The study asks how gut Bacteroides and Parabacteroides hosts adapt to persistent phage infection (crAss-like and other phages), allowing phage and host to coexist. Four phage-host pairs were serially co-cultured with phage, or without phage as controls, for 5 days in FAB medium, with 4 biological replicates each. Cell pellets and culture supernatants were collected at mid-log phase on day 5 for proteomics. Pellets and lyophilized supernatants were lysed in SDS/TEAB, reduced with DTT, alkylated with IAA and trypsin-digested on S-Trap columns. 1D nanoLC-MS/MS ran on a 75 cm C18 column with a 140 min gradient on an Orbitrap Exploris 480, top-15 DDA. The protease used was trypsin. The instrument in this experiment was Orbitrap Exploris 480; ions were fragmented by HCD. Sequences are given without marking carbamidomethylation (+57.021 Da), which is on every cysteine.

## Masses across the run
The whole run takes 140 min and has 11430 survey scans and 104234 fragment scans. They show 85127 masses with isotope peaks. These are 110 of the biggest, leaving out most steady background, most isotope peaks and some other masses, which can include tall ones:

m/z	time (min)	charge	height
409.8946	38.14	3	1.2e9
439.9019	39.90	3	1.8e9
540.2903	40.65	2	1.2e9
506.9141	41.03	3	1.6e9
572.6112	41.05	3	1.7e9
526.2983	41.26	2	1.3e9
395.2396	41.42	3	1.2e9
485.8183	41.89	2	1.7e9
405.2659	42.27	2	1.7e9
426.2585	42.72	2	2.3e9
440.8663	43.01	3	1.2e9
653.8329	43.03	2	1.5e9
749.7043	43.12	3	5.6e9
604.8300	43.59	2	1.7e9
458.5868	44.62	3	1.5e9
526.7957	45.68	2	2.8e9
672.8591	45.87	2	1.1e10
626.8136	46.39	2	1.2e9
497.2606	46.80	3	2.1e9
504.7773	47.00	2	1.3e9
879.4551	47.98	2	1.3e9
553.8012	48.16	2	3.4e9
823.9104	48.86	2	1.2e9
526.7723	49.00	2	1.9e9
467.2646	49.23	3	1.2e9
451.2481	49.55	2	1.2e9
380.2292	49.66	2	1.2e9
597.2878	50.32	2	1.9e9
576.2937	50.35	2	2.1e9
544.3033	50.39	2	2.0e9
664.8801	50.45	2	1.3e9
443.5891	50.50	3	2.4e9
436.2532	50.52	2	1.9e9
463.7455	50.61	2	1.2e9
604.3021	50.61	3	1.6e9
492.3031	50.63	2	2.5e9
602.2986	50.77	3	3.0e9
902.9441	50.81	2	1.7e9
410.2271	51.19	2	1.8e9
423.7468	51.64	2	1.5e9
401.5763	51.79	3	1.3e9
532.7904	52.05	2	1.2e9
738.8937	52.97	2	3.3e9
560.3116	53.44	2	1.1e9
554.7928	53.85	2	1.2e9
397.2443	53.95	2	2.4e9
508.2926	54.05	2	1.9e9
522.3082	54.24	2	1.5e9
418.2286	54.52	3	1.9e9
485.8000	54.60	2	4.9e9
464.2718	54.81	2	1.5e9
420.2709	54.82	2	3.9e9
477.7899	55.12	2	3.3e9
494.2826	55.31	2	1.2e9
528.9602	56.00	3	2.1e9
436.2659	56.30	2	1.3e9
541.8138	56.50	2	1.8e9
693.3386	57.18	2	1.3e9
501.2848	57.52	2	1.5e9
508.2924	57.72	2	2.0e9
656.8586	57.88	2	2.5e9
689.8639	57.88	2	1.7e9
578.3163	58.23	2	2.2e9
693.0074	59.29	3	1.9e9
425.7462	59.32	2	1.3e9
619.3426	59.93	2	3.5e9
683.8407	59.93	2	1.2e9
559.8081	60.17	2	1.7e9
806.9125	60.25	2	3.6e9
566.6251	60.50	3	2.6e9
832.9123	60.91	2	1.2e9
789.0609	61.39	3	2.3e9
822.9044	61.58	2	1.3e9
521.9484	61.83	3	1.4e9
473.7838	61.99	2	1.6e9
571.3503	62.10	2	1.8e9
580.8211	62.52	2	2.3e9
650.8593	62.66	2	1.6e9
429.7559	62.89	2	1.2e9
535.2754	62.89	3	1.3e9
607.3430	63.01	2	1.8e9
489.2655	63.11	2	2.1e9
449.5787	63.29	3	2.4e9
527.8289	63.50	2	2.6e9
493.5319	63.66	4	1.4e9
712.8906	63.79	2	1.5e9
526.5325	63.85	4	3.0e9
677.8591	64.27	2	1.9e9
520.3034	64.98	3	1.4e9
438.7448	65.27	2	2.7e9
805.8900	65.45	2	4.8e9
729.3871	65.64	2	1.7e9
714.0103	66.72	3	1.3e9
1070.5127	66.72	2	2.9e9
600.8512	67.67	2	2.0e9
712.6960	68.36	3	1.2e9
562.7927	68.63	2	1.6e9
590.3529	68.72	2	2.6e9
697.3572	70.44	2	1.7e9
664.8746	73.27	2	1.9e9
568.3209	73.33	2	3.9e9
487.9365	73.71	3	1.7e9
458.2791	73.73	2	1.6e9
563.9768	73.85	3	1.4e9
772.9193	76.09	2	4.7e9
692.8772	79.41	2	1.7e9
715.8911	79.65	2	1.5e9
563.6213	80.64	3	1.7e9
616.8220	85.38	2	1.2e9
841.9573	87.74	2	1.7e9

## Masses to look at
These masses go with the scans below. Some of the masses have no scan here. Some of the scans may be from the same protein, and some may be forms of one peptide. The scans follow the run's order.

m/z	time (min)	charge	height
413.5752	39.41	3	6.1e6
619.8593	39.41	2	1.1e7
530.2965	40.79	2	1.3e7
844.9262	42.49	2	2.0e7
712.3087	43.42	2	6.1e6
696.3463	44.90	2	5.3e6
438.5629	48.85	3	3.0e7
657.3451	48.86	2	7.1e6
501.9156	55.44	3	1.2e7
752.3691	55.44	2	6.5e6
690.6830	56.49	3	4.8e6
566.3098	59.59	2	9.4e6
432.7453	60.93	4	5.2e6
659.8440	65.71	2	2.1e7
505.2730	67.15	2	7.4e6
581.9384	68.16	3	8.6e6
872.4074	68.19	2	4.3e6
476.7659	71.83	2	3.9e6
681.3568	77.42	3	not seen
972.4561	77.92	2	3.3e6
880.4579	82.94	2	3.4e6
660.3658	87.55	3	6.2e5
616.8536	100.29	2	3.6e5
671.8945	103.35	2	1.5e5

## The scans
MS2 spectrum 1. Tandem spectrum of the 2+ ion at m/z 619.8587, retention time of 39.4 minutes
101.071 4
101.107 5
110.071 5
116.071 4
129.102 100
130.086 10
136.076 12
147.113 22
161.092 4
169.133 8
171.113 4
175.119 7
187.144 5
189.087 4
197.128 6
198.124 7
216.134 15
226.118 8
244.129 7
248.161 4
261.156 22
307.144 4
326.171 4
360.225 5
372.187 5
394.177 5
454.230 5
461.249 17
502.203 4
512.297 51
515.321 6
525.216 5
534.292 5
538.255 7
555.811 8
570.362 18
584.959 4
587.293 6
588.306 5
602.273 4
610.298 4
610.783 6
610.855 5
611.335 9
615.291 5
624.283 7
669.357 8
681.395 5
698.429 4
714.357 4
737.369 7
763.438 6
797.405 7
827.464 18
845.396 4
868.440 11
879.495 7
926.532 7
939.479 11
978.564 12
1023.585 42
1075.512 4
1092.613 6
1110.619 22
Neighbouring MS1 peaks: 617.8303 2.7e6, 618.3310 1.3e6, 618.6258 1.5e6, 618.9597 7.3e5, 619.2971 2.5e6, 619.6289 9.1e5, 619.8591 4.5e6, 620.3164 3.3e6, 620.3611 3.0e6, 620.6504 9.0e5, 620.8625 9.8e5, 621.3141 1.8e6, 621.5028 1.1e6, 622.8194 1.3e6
First choice: KSPVEQPLVNK - high
Source protein: D-lactate dehydrogenase (cytochrome) (DWX27_19940, A0AAQ0LLI5, Bacteroides intestinalis)
Interpreted peaks:
ion	m/z
y1	147.113
y2	261.156
y3	360.225
y5	570.362
y7	827.464
y8	926.532
y9	1023.585
y9^2+	512.297
y10	1110.619
y10^2+	555.811
b2	216.134
b6	669.357
b8	879.495
b9	978.564
b10	1092.613
y1-18	129.102
y1-17	130.086
y2-17	244.129
y6-17	681.395
b2-18	198.124
a1	101.107
p-18^2+	610.855
PV-28 internal	169.133
PV internal	197.128
QP internal	226.118
PVE internal	326.171
PVEQ internal	454.230
immonium Q	101.071
Probably co-isolated: GDKAAAESYLSK, charge 2, m/z 620.31; its peaks: b4 372.187, y7 797.405, y8 868.440, y9 939.479

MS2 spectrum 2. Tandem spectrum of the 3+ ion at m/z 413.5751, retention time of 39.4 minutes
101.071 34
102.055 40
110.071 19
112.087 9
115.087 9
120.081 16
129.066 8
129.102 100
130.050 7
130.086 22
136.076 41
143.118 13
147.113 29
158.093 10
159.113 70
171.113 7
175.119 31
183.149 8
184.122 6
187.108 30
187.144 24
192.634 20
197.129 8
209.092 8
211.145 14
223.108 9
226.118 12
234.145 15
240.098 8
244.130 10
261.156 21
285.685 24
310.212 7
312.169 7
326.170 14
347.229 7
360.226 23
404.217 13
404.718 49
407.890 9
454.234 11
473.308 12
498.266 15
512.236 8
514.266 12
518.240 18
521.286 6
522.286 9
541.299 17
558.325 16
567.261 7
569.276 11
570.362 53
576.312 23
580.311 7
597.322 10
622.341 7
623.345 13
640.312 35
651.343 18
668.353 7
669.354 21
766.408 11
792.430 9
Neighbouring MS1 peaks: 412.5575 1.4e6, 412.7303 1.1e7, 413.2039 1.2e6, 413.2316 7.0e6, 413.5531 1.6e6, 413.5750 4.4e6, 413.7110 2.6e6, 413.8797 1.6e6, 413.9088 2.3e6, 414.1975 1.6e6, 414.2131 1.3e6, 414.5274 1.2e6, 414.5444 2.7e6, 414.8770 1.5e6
The same neutral mass as scan 1, in a different charge state and at about the same time. The peaks in common include that scan's b6, y1, y2, y3 and y5.
First choice: KSPVEQPLVNK - high
Source protein: D-lactate dehydrogenase (cytochrome) (DWX27_19940, A0AAQ0LLI5, Bacteroides intestinalis)
Interpreted peaks:
ion	m/z
y1	147.113
y2	261.156
y3	360.226
y4	473.308
y5	570.362
y5^2+	285.685
b5	541.299
b6	669.354
b7	766.408
y1-18	129.102
y1-17	130.086
y2-17	244.130
b6-18	651.343
PLV internal	310.212
PVE internal	326.170
immonium Q	101.071
immonium E	102.055

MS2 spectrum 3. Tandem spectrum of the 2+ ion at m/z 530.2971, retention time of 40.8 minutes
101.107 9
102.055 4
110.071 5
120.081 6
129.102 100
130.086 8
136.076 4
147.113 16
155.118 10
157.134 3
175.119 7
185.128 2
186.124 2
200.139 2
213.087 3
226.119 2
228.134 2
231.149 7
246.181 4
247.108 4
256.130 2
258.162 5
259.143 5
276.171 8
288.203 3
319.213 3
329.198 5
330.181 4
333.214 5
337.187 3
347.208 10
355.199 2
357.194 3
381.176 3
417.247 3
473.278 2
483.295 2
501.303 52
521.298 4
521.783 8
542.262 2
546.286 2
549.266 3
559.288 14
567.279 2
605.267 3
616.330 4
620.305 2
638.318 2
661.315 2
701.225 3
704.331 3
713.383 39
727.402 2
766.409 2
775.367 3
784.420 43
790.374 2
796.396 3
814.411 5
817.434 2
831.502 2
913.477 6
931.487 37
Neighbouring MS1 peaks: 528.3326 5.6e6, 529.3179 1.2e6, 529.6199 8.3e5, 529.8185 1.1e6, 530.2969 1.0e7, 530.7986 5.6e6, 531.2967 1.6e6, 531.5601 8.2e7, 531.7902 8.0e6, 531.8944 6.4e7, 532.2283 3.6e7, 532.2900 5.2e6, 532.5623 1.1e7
First choice: KFAPDPASVK - high
Source protein: D-lactate dehydrogenase (cytochrome) (DWX27_19940, A0AAQ0LLI5, Bacteroides intestinalis)
Interpreted peaks:
ion	m/z
y1	147.113
y2	246.181
y3	333.214
y5	501.303
y6	616.330
y7	713.383
y7^2+	357.194
y8	784.420
y9	931.487
b2	276.171
b3	347.208
b5	559.288
b8	814.411
b9	913.477
y1-18	129.102
y1-17	130.086
y5-18	483.295
y8-18	766.409
b2-18	258.162
b2-17	259.143
b3-18	329.198
b3-17	330.181
b5-17	542.262
b8-18	796.396
a1	101.107
a3	319.213
p-17^2+	521.783
PD internal	213.087
PAS internal	256.130
PASV internal	355.199
APDP internal	381.176
PDPASV internal	567.279
immonium F	120.081

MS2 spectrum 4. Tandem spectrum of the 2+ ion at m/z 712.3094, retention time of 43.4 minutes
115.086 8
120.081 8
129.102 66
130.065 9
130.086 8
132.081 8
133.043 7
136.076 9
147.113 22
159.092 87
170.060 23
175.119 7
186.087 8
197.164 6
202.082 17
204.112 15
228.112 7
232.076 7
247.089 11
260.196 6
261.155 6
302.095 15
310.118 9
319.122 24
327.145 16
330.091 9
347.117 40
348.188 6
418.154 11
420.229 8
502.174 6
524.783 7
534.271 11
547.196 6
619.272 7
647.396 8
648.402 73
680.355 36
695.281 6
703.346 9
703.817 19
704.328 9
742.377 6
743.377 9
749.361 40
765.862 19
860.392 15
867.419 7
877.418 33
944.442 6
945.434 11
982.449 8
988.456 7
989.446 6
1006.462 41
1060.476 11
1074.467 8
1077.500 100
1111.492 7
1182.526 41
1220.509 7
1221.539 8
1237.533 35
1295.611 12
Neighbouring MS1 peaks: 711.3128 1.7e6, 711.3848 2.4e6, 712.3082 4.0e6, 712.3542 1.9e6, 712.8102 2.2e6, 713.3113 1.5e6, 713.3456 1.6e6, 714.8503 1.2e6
First choice: WCAEQTNNCIK - high
Source protein: Serpin family protein (DWX27_21240, A0AAQ0LJZ9, Bacteroides intestinalis)
Interpreted peaks:
ion	m/z
y1	147.113
y2	260.196
y3	420.229
y4	534.271
y6	749.361
y7	877.418
y8	1006.462
y9	1077.500
y10	1237.533
y10^2+	619.272
b2	347.117
b3	418.154
b4	547.196
y1-18	129.102
y1-17	130.086
y7-17	860.392
y8-18	988.456
y9-17	1060.476
y10-17	1220.509
a2	319.122
CA internal	232.076
immonium C(cam)	133.043
immonium W	159.092
Probably co-isolated: KIAEDLNEYSGGK, charge 2, m/z 712.35; its peaks: y3 261.155, y4 348.188, y8 867.419, y9 982.449, y10 1111.492, y11 1182.526, y12 1295.611

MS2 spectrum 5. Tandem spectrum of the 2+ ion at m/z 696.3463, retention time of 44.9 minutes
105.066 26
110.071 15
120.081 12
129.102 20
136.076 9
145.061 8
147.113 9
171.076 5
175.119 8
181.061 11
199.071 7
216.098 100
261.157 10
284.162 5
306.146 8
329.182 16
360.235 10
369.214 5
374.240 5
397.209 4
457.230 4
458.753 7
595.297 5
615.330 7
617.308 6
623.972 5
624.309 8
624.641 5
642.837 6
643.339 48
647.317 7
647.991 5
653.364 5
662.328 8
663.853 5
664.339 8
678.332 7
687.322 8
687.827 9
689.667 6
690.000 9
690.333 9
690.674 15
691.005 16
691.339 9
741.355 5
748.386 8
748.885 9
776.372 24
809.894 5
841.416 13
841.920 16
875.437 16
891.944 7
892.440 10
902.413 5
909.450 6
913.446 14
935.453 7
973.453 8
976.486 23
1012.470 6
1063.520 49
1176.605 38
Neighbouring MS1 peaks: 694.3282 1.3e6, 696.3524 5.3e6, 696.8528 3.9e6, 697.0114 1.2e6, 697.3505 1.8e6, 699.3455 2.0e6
First choice: SQLSTVNCQLNK - fairly high
Source protein: D-lactate dehydrogenase (cytochrome) (DWX27_19940, A0AAQ0LLI5, Bacteroides intestinalis)
Interpreted peaks:
ion	m/z
y1	147.113
y2	261.157
y3	374.240
y5	662.328
y6	776.372
y7	875.437
y8	976.486
y9	1063.520
y10	1176.605
b2	216.098
b3	329.182
y1-18	129.102
b2-17	199.071

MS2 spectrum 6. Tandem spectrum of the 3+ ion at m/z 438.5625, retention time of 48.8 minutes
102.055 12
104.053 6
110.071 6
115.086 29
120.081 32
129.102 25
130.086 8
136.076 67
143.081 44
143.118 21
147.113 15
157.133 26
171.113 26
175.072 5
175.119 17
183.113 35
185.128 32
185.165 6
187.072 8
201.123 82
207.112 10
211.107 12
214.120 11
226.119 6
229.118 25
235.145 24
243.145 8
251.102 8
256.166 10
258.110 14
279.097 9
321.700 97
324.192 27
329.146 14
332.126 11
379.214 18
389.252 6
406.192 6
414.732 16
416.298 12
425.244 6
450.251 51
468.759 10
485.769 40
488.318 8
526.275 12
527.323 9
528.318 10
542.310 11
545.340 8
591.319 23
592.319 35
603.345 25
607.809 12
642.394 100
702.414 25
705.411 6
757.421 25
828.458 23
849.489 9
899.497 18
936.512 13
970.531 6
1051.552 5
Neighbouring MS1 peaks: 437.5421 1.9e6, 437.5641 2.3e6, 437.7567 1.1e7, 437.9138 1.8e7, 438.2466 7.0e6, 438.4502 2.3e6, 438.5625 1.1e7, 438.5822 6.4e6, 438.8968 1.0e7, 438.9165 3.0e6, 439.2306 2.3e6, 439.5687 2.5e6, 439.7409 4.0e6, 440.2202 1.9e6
First choice: VYDSFVDVNKK - high
Source protein: Serpin family protein (DWX27_21240, A0AAQ0LJZ9, Bacteroides intestinalis)
Interpreted peaks:
ion	m/z
y1	147.113
y3	389.252
y4	488.318
y5	603.345
y6	702.414
y7	849.489
y7^2+	425.244
y8	936.512
y8^2+	468.759
y9	1051.552
y9^2+	526.275
y10^2+	607.809
y1-18	129.102
y1-17	130.086
a2	235.145
DVN internal	329.146
immonium F	120.081
immonium Y	136.076

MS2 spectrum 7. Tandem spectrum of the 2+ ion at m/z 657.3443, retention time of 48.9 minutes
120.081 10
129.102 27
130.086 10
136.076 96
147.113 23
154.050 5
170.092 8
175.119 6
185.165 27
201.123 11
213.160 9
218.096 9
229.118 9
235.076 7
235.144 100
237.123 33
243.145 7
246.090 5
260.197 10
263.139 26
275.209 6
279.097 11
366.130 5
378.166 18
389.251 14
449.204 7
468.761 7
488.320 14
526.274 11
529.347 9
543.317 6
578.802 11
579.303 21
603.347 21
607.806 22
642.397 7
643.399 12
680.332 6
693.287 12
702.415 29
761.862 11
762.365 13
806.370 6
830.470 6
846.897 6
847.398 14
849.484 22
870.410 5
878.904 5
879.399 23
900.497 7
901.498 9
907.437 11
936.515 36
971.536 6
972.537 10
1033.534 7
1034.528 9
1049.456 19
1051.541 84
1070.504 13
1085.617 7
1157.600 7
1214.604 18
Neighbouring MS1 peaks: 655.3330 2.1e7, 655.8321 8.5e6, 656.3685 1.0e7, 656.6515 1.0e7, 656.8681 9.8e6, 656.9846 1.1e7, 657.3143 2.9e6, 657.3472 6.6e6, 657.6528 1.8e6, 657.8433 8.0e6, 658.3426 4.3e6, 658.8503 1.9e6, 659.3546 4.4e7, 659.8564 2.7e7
Same neutral mass as scan 6, at another charge and at about the same time. The peaks in common include scan 6's y5, y6, y7, y8, y8^2+, y9, y9^2+ and y10^2+.
First choice: VYDSFVDVNKK - fairly high
Source protein: Serpin family protein (DWX27_21240, A0AAQ0LJZ9, Bacteroides intestinalis)
Interpreted peaks:
ion	m/z
y1	147.113
y2	275.209
y3	389.251
y4	488.320
y5	603.347
y6	702.415
y7	849.484
y8	936.515
y8^2+	468.761
y9	1051.541
y9^2+	526.274
y10	1214.604
y10^2+	607.806
b2	263.139
b3	378.166
y1-18	129.102
y1-17	130.086
y9-18	1033.534
a2	235.144
NK internal	243.145
YD internal	279.097
YDS internal	366.130
DSFV internal	449.204
immonium F	120.081
immonium Y	136.076
y9-18 iso1	1034.528

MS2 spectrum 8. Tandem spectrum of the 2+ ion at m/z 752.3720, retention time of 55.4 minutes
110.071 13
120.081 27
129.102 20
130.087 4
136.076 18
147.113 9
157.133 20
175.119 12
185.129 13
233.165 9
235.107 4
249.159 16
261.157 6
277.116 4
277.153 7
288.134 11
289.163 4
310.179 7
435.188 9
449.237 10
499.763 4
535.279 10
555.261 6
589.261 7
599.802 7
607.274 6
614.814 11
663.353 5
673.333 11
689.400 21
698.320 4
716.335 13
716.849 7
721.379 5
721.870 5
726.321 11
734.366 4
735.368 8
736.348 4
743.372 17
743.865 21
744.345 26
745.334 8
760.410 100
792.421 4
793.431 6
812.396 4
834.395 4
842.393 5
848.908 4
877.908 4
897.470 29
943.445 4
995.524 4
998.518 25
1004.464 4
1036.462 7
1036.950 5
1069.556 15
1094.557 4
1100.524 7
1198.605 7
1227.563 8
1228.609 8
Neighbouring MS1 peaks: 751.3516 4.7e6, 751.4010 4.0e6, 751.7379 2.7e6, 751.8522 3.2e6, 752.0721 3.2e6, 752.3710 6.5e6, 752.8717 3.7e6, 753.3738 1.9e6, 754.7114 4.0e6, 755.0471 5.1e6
First choice: ASFEATHPNFLNR - high
Source protein: D-lactate dehydrogenase (cytochrome) (DWX27_19940, A0AAQ0LLI5, Bacteroides intestinalis)
Interpreted peaks:
ion	m/z
y1	175.119
y2	289.163
y5	663.353
y6	760.410
y7	897.470
y7^2+	449.237
y8	998.518
y8^2+	499.763
y9	1069.556
y9^2+	535.279
y10	1198.605
y10^2+	599.802
y11^2+	673.333
y12^2+	716.849
b4	435.188
b6	607.274
b3-18	288.134
b6-18	589.261
b7-18	726.321
p-18^2+	743.372
p-17^2+	743.865
SF internal	235.107
immonium H	110.071
immonium F	120.081

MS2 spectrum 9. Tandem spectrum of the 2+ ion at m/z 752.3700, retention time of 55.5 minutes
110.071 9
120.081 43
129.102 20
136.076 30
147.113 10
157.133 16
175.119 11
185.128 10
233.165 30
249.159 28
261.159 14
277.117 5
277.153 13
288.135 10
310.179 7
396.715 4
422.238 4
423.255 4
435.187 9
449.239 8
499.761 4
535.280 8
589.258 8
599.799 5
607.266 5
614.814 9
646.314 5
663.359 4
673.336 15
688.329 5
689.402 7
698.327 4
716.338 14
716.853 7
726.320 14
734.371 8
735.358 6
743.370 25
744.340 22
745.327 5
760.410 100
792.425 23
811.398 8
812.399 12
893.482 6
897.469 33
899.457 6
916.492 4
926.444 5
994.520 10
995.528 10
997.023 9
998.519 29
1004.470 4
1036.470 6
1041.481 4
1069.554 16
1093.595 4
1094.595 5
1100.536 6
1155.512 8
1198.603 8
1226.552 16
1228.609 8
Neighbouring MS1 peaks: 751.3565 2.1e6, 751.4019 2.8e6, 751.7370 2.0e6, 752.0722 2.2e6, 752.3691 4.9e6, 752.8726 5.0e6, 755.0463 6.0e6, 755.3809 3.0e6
Same precursor as scan 8 and at about the same time. Shared peaks include scan 8's y8, y8^2+, y9, y9^2+, y10, y10^2+, y11^2+ and y12^2+.
First choice: ASFEATHPNFLNR - high
Source protein: D-lactate dehydrogenase (cytochrome) (DWX27_19940, A0AAQ0LLI5, Bacteroides intestinalis)
Interpreted peaks:
ion	m/z
y1	175.119
y5	663.359
y6	760.410
y7	897.469
y7^2+	449.239
y8	998.519
y8^2+	499.761
y9	1069.554
y9^2+	535.280
y10	1198.603
y10^2+	599.799
y11^2+	673.336
y12^2+	716.853
b4	435.187
b3-18	288.135
b6-18	589.258
b7-18	726.320
p-18^2+	743.370
FL-28 internal	233.165
FL internal	261.159
FE internal	277.117
immonium H	110.071
immonium F	120.081

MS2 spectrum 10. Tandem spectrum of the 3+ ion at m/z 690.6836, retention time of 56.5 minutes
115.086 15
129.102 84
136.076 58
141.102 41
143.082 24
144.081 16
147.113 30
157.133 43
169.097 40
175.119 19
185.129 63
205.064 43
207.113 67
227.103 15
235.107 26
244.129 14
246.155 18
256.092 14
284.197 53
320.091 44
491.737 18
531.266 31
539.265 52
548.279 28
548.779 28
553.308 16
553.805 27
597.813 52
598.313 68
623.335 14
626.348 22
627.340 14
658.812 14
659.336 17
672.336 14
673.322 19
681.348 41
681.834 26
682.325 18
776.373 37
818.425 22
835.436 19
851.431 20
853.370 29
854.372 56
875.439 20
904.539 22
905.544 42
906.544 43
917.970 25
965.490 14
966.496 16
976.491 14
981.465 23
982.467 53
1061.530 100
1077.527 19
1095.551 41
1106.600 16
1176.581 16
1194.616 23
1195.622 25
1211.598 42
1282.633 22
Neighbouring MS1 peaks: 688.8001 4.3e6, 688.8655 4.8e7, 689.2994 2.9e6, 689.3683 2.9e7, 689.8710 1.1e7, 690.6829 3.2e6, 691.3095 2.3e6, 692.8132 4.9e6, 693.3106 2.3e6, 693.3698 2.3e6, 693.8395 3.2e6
First choice: AYSIDKSQLSTVNCQLNK at M+1 - fairly high
Source protein: D-lactate dehydrogenase (cytochrome) (DWX27_19940, A0AAQ0LLI5, Bacteroides intestinalis)
Interpreted peaks:
ion	m/z
y1	147.113
y6	776.373
y7	875.439
y8	976.491
y16^2+	917.970
b2	235.107
b11	1194.616
b11^2+	597.813
y1-18	129.102
y2-17	244.129
a2	207.113
immonium Y	136.076
b11^2+ iso1	598.313
b11 iso1	1195.622

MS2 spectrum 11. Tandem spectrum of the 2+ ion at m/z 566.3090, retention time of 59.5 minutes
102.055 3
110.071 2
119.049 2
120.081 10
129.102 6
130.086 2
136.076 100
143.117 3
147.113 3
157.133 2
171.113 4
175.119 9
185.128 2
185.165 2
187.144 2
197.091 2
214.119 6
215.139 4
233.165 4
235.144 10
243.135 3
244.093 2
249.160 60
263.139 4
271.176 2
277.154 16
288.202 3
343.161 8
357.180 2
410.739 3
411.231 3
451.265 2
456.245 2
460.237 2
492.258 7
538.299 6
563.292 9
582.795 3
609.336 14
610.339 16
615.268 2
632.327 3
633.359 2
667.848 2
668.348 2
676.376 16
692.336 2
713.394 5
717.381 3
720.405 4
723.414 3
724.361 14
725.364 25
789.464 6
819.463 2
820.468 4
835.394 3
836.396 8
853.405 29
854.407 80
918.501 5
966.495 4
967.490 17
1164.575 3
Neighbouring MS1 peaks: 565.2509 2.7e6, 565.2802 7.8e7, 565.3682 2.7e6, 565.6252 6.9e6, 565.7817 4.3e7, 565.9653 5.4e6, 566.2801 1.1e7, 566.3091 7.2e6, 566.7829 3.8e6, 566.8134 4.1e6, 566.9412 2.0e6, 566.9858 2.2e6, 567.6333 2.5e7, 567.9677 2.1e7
First choice: VNEILAPYGR - high
Source protein: D-lactate dehydrogenase (cytochrome) (DWX27_19940, A0AAQ0LLI5, Bacteroides intestinalis)
Interpreted peaks:
ion	m/z
y1	175.119
y4	492.258
y5	563.292
y6	676.376
y7	789.464
y8	918.501
b2	214.119
b3	343.161
b4	456.245
b2-17	197.091
NEI internal	357.180
immonium E	102.055
immonium Y	136.076
Probably co-isolated: YLEDASYLR, charge 2, m/z 565.28; its peaks: b2 277.154, y2 288.202, y3 451.265, y4 538.299, y5 609.336, y6 724.361, y7 853.405, y8 966.495

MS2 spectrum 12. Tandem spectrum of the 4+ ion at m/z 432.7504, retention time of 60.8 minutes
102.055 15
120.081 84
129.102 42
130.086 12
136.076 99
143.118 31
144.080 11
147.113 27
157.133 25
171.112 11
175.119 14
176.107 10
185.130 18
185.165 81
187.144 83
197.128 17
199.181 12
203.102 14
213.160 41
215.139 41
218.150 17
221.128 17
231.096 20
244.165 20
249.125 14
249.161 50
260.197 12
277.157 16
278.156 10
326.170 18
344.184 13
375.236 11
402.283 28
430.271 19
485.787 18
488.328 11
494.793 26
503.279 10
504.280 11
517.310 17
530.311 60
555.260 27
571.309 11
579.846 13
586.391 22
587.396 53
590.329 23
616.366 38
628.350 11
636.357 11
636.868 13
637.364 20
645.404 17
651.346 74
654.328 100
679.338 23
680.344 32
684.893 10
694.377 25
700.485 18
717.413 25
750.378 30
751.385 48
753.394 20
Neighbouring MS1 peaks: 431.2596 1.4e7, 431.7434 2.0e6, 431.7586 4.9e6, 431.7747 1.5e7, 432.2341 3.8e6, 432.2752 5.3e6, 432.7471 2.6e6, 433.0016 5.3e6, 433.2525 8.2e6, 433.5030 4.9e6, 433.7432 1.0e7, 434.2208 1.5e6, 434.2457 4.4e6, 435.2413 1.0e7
First choice: QVLNEVAESLSRKVR - medium
Source protein: Subtilase family (ERS852429_00100, A0A173QYM7, Parabacteroides distasonis), if the peptide is right
Interpreted peaks:
ion	m/z
y1	175.119
y3	402.283
y11^2+	637.364
y12^2+	694.377
y11-18^2+	628.350
immonium E	102.055
Probably co-isolated: ITEINVAETLKDVRK, charge 4, m/z 433.00; its peaks: y1 147.113, b2 215.139, b3 344.184, y4 517.310, b5 571.309, y5 645.404

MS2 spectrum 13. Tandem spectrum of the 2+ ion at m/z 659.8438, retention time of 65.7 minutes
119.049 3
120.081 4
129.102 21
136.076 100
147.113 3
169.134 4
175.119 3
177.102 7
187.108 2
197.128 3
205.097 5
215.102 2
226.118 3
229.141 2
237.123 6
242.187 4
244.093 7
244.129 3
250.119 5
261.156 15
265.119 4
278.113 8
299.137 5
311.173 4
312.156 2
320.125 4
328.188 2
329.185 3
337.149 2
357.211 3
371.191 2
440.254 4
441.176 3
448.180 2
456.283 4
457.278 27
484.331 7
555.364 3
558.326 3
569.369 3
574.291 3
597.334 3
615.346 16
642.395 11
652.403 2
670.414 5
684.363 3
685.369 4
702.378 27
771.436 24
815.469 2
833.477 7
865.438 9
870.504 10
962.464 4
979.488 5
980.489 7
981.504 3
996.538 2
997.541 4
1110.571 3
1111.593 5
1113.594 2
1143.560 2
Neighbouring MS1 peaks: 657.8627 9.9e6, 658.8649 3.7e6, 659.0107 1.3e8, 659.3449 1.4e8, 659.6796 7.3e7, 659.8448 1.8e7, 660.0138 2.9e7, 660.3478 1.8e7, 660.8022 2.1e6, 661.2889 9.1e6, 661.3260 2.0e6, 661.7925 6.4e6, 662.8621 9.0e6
First choice: GFDQVESAPLVR at M+1 - high
Source protein: Lipoyl synthase (lipA, A0A6N2WAU6, Bacteroides intestinalis)
Interpreted peaks:
ion	m/z
y1	175.119
y4	484.331
y5	555.364
y6	642.395
y7	771.436
y8	870.504
y10	1113.594
b2	205.097
b3	320.125
b4	448.180
b11	1143.560
a2	177.102
immonium F	120.081

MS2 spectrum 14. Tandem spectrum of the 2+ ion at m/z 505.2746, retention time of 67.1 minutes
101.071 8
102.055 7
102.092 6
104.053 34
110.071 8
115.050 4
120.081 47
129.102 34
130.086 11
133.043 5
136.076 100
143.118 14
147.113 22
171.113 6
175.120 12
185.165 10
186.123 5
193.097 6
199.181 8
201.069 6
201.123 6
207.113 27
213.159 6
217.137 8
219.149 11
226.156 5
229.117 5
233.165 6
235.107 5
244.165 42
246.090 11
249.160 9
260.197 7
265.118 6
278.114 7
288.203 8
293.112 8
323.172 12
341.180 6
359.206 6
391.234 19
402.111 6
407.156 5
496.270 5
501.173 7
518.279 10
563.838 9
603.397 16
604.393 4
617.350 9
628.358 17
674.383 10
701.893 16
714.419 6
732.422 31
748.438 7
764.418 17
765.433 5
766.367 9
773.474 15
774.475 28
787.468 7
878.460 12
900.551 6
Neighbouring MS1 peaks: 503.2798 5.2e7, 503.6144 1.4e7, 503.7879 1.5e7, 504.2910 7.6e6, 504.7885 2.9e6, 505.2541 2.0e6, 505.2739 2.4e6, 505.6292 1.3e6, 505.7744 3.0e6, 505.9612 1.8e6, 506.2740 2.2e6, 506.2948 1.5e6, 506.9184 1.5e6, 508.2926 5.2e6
First choice: GGYEVIFPK - fairly high
Source protein: D-lactate dehydrogenase (cytochrome) (DWX27_19940, A0AAQ0LLI5, Bacteroides intestinalis)
Interpreted peaks:
ion	m/z
y1	147.113
y2	244.165
y3	391.234
y6	732.422
b2	115.050
b3	278.114
b4	407.156
b7	766.367
y1-18	129.102
y1-17	130.086
y2-18	226.156
y6-18	714.419
y7-17	878.460
p-18^2+	496.270
VI-28 internal	185.165
EV-28 internal	201.123
VI internal	213.159
EV internal	229.117
YE-28 internal	265.118
YE internal	293.112
immonium E	102.055
immonium F	120.081
immonium Y	136.076

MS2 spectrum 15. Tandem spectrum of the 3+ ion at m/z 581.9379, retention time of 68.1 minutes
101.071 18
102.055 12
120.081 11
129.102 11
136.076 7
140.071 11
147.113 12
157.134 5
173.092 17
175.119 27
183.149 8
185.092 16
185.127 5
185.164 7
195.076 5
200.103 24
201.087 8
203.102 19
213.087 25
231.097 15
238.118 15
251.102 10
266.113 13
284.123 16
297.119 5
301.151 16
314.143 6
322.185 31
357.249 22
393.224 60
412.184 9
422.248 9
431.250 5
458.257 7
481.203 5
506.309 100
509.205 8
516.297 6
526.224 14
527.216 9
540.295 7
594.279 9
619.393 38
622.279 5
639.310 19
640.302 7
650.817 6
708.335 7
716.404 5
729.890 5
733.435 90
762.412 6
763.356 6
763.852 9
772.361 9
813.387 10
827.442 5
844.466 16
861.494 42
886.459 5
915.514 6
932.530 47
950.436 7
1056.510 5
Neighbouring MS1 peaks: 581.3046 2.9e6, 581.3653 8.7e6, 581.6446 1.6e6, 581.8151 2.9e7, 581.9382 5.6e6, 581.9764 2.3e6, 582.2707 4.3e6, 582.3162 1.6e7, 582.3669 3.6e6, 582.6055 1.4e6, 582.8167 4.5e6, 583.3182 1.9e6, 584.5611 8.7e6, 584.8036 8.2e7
First choice: AEQDLMDKGTDFAFR - high
Source protein: Serpin family protein (DWX27_21240, A0AAQ0LJZ9, Bacteroides intestinalis)
Interpreted peaks:
ion	m/z
y1	175.119
y2	322.185
y3	393.224
y4	540.295
y7	813.387
y9	1056.510
y10^2+	594.279
y11^2+	650.817
y12^2+	708.335
y13^2+	772.361
b2	201.087
y13-18^2+	763.356
y13-17^2+	763.852
a2	173.092
a3	301.151
immonium Q	101.071
immonium E	102.055
immonium F	120.081
Probably co-isolated: ETAQNILAFR, charge 2, m/z 581.81; its peaks: b2 231.097, y4 506.309, y5 619.393, y6 733.435, y7 861.494, y8 932.530

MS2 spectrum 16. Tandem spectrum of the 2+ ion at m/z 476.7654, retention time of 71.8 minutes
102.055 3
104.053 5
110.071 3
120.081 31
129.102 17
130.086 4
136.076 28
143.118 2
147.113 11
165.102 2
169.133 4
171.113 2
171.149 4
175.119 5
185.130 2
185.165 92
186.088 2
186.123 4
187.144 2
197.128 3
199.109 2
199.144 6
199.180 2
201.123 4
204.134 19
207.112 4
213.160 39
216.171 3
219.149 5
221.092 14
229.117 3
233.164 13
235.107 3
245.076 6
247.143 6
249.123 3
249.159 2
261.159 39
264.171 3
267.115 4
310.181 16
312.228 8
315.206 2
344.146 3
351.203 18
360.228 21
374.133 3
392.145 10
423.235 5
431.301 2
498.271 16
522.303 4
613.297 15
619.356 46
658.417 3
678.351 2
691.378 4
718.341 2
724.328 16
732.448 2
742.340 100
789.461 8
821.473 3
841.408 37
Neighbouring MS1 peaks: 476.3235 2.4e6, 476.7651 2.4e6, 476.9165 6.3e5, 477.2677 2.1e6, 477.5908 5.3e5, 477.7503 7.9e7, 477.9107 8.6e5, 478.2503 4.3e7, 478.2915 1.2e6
First choice: YGLPVTFR - high
Source protein: D-lactate dehydrogenase (cytochrome) (DWX27_19940, A0AAQ0LLI5, Bacteroides intestinalis)
Interpreted peaks:
ion	m/z
y1	175.119
y3	423.235
y4	522.303
y5	619.356
y5^2+	310.181
y7	789.461
b2	221.092
immonium F	120.081
immonium Y	136.076

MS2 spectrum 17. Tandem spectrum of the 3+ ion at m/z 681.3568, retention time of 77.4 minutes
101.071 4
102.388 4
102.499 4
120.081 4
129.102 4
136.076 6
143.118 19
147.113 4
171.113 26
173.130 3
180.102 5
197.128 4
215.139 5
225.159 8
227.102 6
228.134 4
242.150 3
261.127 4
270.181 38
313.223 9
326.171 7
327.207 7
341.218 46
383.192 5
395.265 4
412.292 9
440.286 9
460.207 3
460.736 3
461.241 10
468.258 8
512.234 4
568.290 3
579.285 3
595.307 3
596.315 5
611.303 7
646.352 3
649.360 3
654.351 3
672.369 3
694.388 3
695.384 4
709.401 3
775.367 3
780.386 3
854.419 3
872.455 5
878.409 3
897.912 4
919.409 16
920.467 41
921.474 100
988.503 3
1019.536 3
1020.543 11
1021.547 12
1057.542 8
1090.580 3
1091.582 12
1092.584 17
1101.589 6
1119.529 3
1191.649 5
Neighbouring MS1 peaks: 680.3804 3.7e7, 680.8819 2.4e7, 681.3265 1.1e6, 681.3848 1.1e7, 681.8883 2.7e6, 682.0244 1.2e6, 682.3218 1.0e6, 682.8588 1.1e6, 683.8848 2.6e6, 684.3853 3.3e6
First choice: QAGCQILTIGQYLQPSHK - fairly high
Source protein: Lipoyl synthase (lipA, A0A6N2WAU6, Bacteroides intestinalis)
Interpreted peaks:
ion	m/z
y1	147.113
y4	468.258
y5	596.315
y6	709.401
y7	872.455
y9	1057.542
y1-18	129.102
y5-17	579.285
b8-18	854.419
a1	101.071
immonium Y	136.076
Probably co-isolated: GIVAVPEVGEVYK, charge 2, m/z 680.38; its peaks: b2 171.113, b3 270.181, b4 341.218, b5 440.286, y5 595.307, y8 920.467, y9 1019.536, y10 1090.580

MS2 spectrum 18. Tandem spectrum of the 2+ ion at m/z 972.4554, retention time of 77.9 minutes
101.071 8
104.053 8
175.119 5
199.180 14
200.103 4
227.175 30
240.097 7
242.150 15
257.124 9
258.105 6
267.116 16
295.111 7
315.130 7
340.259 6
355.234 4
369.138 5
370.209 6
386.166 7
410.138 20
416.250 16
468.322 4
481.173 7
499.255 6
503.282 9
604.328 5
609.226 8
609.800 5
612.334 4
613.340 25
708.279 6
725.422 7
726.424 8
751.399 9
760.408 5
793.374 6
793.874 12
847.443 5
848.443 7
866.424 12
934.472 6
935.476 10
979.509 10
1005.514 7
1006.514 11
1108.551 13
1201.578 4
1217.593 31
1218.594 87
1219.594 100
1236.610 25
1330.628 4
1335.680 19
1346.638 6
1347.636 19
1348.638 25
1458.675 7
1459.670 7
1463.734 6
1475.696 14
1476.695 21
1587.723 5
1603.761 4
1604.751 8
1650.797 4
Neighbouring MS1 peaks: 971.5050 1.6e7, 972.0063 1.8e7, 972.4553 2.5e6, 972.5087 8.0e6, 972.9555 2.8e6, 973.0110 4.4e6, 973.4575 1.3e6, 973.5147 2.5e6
First choice: MYDAQVQELDFTSPTAK - high
Source protein: Serpin family protein (DWX27_21240, A0AAQ0LJZ9, Bacteroides intestinalis)
Interpreted peaks:
ion	m/z
y4	416.250
y5	503.282
y6	604.328
y7	751.399
y8	866.424
y9	979.509
y10	1108.551
y11	1236.610
y12	1335.680
y13	1463.734
b2	295.111
b3	410.138
b4	481.173
y11-18	1218.594
y11-17	1219.594
y11-18^2+	609.800
a2	267.116
AQ internal	200.103
DAQ internal	315.130
immonium Q	101.071
immonium M	104.053
Probably co-isolated: LLIQQEPDASSFPNGGIR, charge 2, m/z 971.50; its peaks: y1 175.119, b2 227.175, b3 340.259, y6 613.340, b6 725.422, y7 760.408, y8 847.443, y9 934.472, y10 1005.514, y12 1217.593, y13 1346.638

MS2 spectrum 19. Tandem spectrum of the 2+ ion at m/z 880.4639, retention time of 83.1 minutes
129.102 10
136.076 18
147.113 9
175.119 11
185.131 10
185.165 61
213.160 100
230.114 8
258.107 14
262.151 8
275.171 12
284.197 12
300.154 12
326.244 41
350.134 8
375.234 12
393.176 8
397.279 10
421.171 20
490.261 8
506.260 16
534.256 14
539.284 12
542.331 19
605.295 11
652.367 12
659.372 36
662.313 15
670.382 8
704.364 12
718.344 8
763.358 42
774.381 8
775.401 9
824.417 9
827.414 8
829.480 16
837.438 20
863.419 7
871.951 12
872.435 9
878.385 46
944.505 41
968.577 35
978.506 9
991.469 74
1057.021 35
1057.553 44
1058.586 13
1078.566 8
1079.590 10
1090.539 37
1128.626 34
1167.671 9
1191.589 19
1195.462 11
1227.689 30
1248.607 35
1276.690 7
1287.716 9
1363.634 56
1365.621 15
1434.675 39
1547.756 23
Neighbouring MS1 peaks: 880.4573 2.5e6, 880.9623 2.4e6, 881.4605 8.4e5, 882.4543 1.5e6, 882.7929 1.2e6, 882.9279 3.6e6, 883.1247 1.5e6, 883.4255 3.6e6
First choice: IVLADGTVLDTGDDISR - fairly high
Source protein: D-lactate dehydrogenase (cytochrome) (DWX27_19940, A0AAQ0LLI5, Bacteroides intestinalis)
Interpreted peaks:
ion	m/z
y1	175.119
y2	262.151
y3	375.234
y4	490.261
y5	605.295
y6	662.313
y7	763.358
y8	878.385
y9	991.469
y10	1090.539
y11	1191.589
y12	1248.607
y13	1363.634
y14	1434.675
y15	1547.756
y15^2+	774.381
b2	213.160
b3	326.244
b4	397.279
b7	670.382
b7-18	652.367
a2	185.165
p-17^2+	871.951
VLA internal	284.197
LAD internal	300.154

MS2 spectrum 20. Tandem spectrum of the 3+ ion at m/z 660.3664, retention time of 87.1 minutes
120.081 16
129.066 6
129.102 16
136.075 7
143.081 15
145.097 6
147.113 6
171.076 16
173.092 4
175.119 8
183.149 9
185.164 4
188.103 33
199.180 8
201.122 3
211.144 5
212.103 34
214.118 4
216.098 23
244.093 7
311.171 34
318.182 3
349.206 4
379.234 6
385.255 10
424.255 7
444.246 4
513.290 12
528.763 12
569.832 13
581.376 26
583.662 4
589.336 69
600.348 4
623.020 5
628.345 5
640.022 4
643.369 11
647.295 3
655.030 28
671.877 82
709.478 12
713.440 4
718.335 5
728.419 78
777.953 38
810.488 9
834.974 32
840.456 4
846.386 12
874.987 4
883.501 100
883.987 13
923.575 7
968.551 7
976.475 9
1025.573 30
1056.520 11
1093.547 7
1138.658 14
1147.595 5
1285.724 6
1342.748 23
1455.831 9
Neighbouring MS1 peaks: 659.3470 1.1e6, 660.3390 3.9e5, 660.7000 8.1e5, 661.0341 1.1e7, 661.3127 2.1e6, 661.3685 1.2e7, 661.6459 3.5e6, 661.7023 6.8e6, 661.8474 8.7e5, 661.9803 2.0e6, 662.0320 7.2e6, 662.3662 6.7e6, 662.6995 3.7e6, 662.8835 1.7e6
First choice: NFKPLPLIPIDEASPAEK - fairly high
Source protein: D-lactate dehydrogenase (cytochrome) (DWX27_19940, A0AAQ0LLI5, Bacteroides intestinalis)
Interpreted peaks:
ion	m/z
y1	147.113
y4	444.246
y8	846.386
y10	1056.520
y10^2+	528.763
b5	600.348
b6^2+	349.206
b7	810.488
b8	923.575
y1-18	129.102
immonium F	120.081
Probably co-isolated: NTPNVIGFLGGSDKPVPLR, charge 3, m/z 661.03; its peaks: y1 175.119, b2 216.098, y3 385.255, y5 581.376, y9 968.551, y10 1025.573, y11 1138.658, y12 1285.724, y13 1342.748, y14 1455.831

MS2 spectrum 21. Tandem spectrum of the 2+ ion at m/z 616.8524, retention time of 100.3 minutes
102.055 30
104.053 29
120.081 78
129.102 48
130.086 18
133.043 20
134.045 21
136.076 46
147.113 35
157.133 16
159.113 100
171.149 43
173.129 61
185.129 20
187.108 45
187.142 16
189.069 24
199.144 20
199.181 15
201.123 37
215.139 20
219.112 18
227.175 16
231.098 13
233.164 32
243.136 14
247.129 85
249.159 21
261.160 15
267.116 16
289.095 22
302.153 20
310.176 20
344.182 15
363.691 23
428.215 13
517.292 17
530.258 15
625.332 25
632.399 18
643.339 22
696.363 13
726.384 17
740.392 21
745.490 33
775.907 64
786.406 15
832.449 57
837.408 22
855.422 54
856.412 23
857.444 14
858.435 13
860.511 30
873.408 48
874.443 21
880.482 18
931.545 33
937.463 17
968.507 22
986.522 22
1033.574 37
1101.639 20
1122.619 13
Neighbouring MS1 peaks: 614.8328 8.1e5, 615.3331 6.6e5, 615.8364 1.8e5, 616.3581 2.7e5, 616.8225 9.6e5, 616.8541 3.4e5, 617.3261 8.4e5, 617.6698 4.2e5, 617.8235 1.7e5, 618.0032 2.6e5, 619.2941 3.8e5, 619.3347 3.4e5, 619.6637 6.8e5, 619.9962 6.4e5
First choice: MGLADTIISLAK - high
Source protein: D-lactate dehydrogenase (cytochrome) (DWX27_19940, A0AAQ0LLI5, Bacteroides intestinalis)
Interpreted peaks:
ion	m/z
y1	147.113
y8	860.511
y9	931.545
b2	189.069
b3	302.153
y1-18	129.102
y1-17	130.086
y2-17	201.123
immonium M	104.053

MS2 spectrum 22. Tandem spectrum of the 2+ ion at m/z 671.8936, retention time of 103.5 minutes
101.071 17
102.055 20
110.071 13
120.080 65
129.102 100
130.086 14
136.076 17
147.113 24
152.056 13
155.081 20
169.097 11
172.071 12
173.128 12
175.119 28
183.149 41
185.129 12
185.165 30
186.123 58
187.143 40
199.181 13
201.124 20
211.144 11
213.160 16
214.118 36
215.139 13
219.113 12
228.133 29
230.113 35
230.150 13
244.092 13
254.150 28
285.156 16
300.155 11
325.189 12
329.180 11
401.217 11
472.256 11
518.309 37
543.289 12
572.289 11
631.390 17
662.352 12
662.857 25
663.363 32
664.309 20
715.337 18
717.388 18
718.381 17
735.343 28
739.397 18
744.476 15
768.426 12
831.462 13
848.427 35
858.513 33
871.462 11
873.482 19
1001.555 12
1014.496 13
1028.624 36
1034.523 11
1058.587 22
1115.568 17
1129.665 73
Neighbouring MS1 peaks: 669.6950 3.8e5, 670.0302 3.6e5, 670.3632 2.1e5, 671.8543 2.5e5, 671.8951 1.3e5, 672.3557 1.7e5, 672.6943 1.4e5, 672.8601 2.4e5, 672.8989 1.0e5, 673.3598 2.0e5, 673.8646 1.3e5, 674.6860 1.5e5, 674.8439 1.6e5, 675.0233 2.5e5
First choice: NVTGLNLLPFVR - high
Source protein: D-lactate dehydrogenase (cytochrome) (DWX27_19940, A0AAQ0LLI5, Bacteroides intestinalis)
Interpreted peaks:
ion	m/z
y1	175.119
y4	518.309
y5	631.390
y6	744.476
y7	858.513
y9	1028.624
y10	1129.665
b2	214.118
a2	186.123
GLN internal	285.156
immonium F	120.080
Probably co-isolated: ILQDNGVLQSVIASCLER, charge 3, m/z 672.36; its peaks: y5 664.309, y6 735.343, y7 848.427, y9 1034.523

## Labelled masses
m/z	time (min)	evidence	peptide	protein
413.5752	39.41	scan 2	KSPVEQPLVNK	D-lactate dehydrogenase (cytochrome) (A0AAQ0LLI5)
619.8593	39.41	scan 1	KSPVEQPLVNK	D-lactate dehydrogenase (cytochrome) (A0AAQ0LLI5)
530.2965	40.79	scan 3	KFAPDPASVK	D-lactate dehydrogenase (cytochrome) (A0AAQ0LLI5)
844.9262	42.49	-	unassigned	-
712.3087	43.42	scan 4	WCAEQTNNCIK	Serpin family protein (A0AAQ0LJZ9)
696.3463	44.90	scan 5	SQLSTVNCQLNK	D-lactate dehydrogenase (cytochrome) (A0AAQ0LLI5)
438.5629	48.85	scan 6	VYDSFVDVNKK	Serpin family protein (A0AAQ0LJZ9)
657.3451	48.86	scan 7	VYDSFVDVNKK	Serpin family protein (A0AAQ0LJZ9)
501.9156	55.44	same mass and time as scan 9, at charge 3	ASFEATHPNFLNR	D-lactate dehydrogenase (cytochrome) (A0AAQ0LLI5)
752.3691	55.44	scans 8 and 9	ASFEATHPNFLNR	D-lactate dehydrogenase (cytochrome) (A0AAQ0LLI5)
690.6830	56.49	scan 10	AYSIDKSQLSTVNCQLNK at M+1	D-lactate dehydrogenase (cytochrome) (A0AAQ0LLI5)
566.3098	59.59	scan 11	VNEILAPYGR	D-lactate dehydrogenase (cytochrome) (A0AAQ0LLI5)
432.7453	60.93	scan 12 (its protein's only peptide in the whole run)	QVLNEVAESLSRKVR (uncertain)	Subtilase family (A0A173QYM7), if the peptide is right (rests on one peptide)
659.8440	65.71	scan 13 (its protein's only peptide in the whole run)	GFDQVESAPLVR at M+1	lipA (rests on one peptide)
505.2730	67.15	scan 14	GGYEVIFPK	D-lactate dehydrogenase (cytochrome) (A0AAQ0LLI5)
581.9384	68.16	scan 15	AEQDLMDKGTDFAFR	Serpin family protein (A0AAQ0LJZ9)
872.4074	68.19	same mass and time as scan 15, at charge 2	AEQDLMDKGTDFAFR	Serpin family protein (A0AAQ0LJZ9)
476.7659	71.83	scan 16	YGLPVTFR	D-lactate dehydrogenase (cytochrome) (A0AAQ0LLI5)
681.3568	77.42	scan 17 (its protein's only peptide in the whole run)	QAGCQILTIGQYLQPSHK	lipA (rests on one peptide)
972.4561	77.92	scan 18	MYDAQVQELDFTSPTAK	Serpin family protein (A0AAQ0LJZ9)
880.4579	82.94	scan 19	IVLADGTVLDTGDDISR	D-lactate dehydrogenase (cytochrome) (A0AAQ0LLI5)
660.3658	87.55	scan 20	NFKPLPLIPIDEASPAEK	D-lactate dehydrogenase (cytochrome) (A0AAQ0LLI5)
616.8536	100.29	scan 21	MGLADTIISLAK	D-lactate dehydrogenase (cytochrome) (A0AAQ0LLI5)
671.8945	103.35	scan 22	NVTGLNLLPFVR	D-lactate dehydrogenase (cytochrome) (A0AAQ0LLI5)

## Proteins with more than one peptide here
- Scans 1, 2, 3, 5, 8, 9, 10, 11, 14, 16, 19, 20, 21 and 22: 12 peptides of D-lactate dehydrogenase (cytochrome) (DWX27_19940, A0AAQ0LLI5, Bacteroides intestinalis). These scans cover residues 65-72, 118-137, 169-198, 224-235, 542-559, 714-731, 748-758, 766-774 and 871-882 of its 965 residues.
- Scans 4, 6, 7, 15 and 18: 4 peptides of Serpin family protein (DWX27_21240, A0AAQ0LJZ9, Bacteroides intestinalis). These scans cover residues 40-54, 145-172 and 178-188 of its 413 residues.
- Scans 13 and 17: 2 peptides of Lipoyl synthase (lipA, A0A6N2WAU6, Bacteroides intestinalis). These scans cover residues 220-237 and 261-272 of its 289 residues.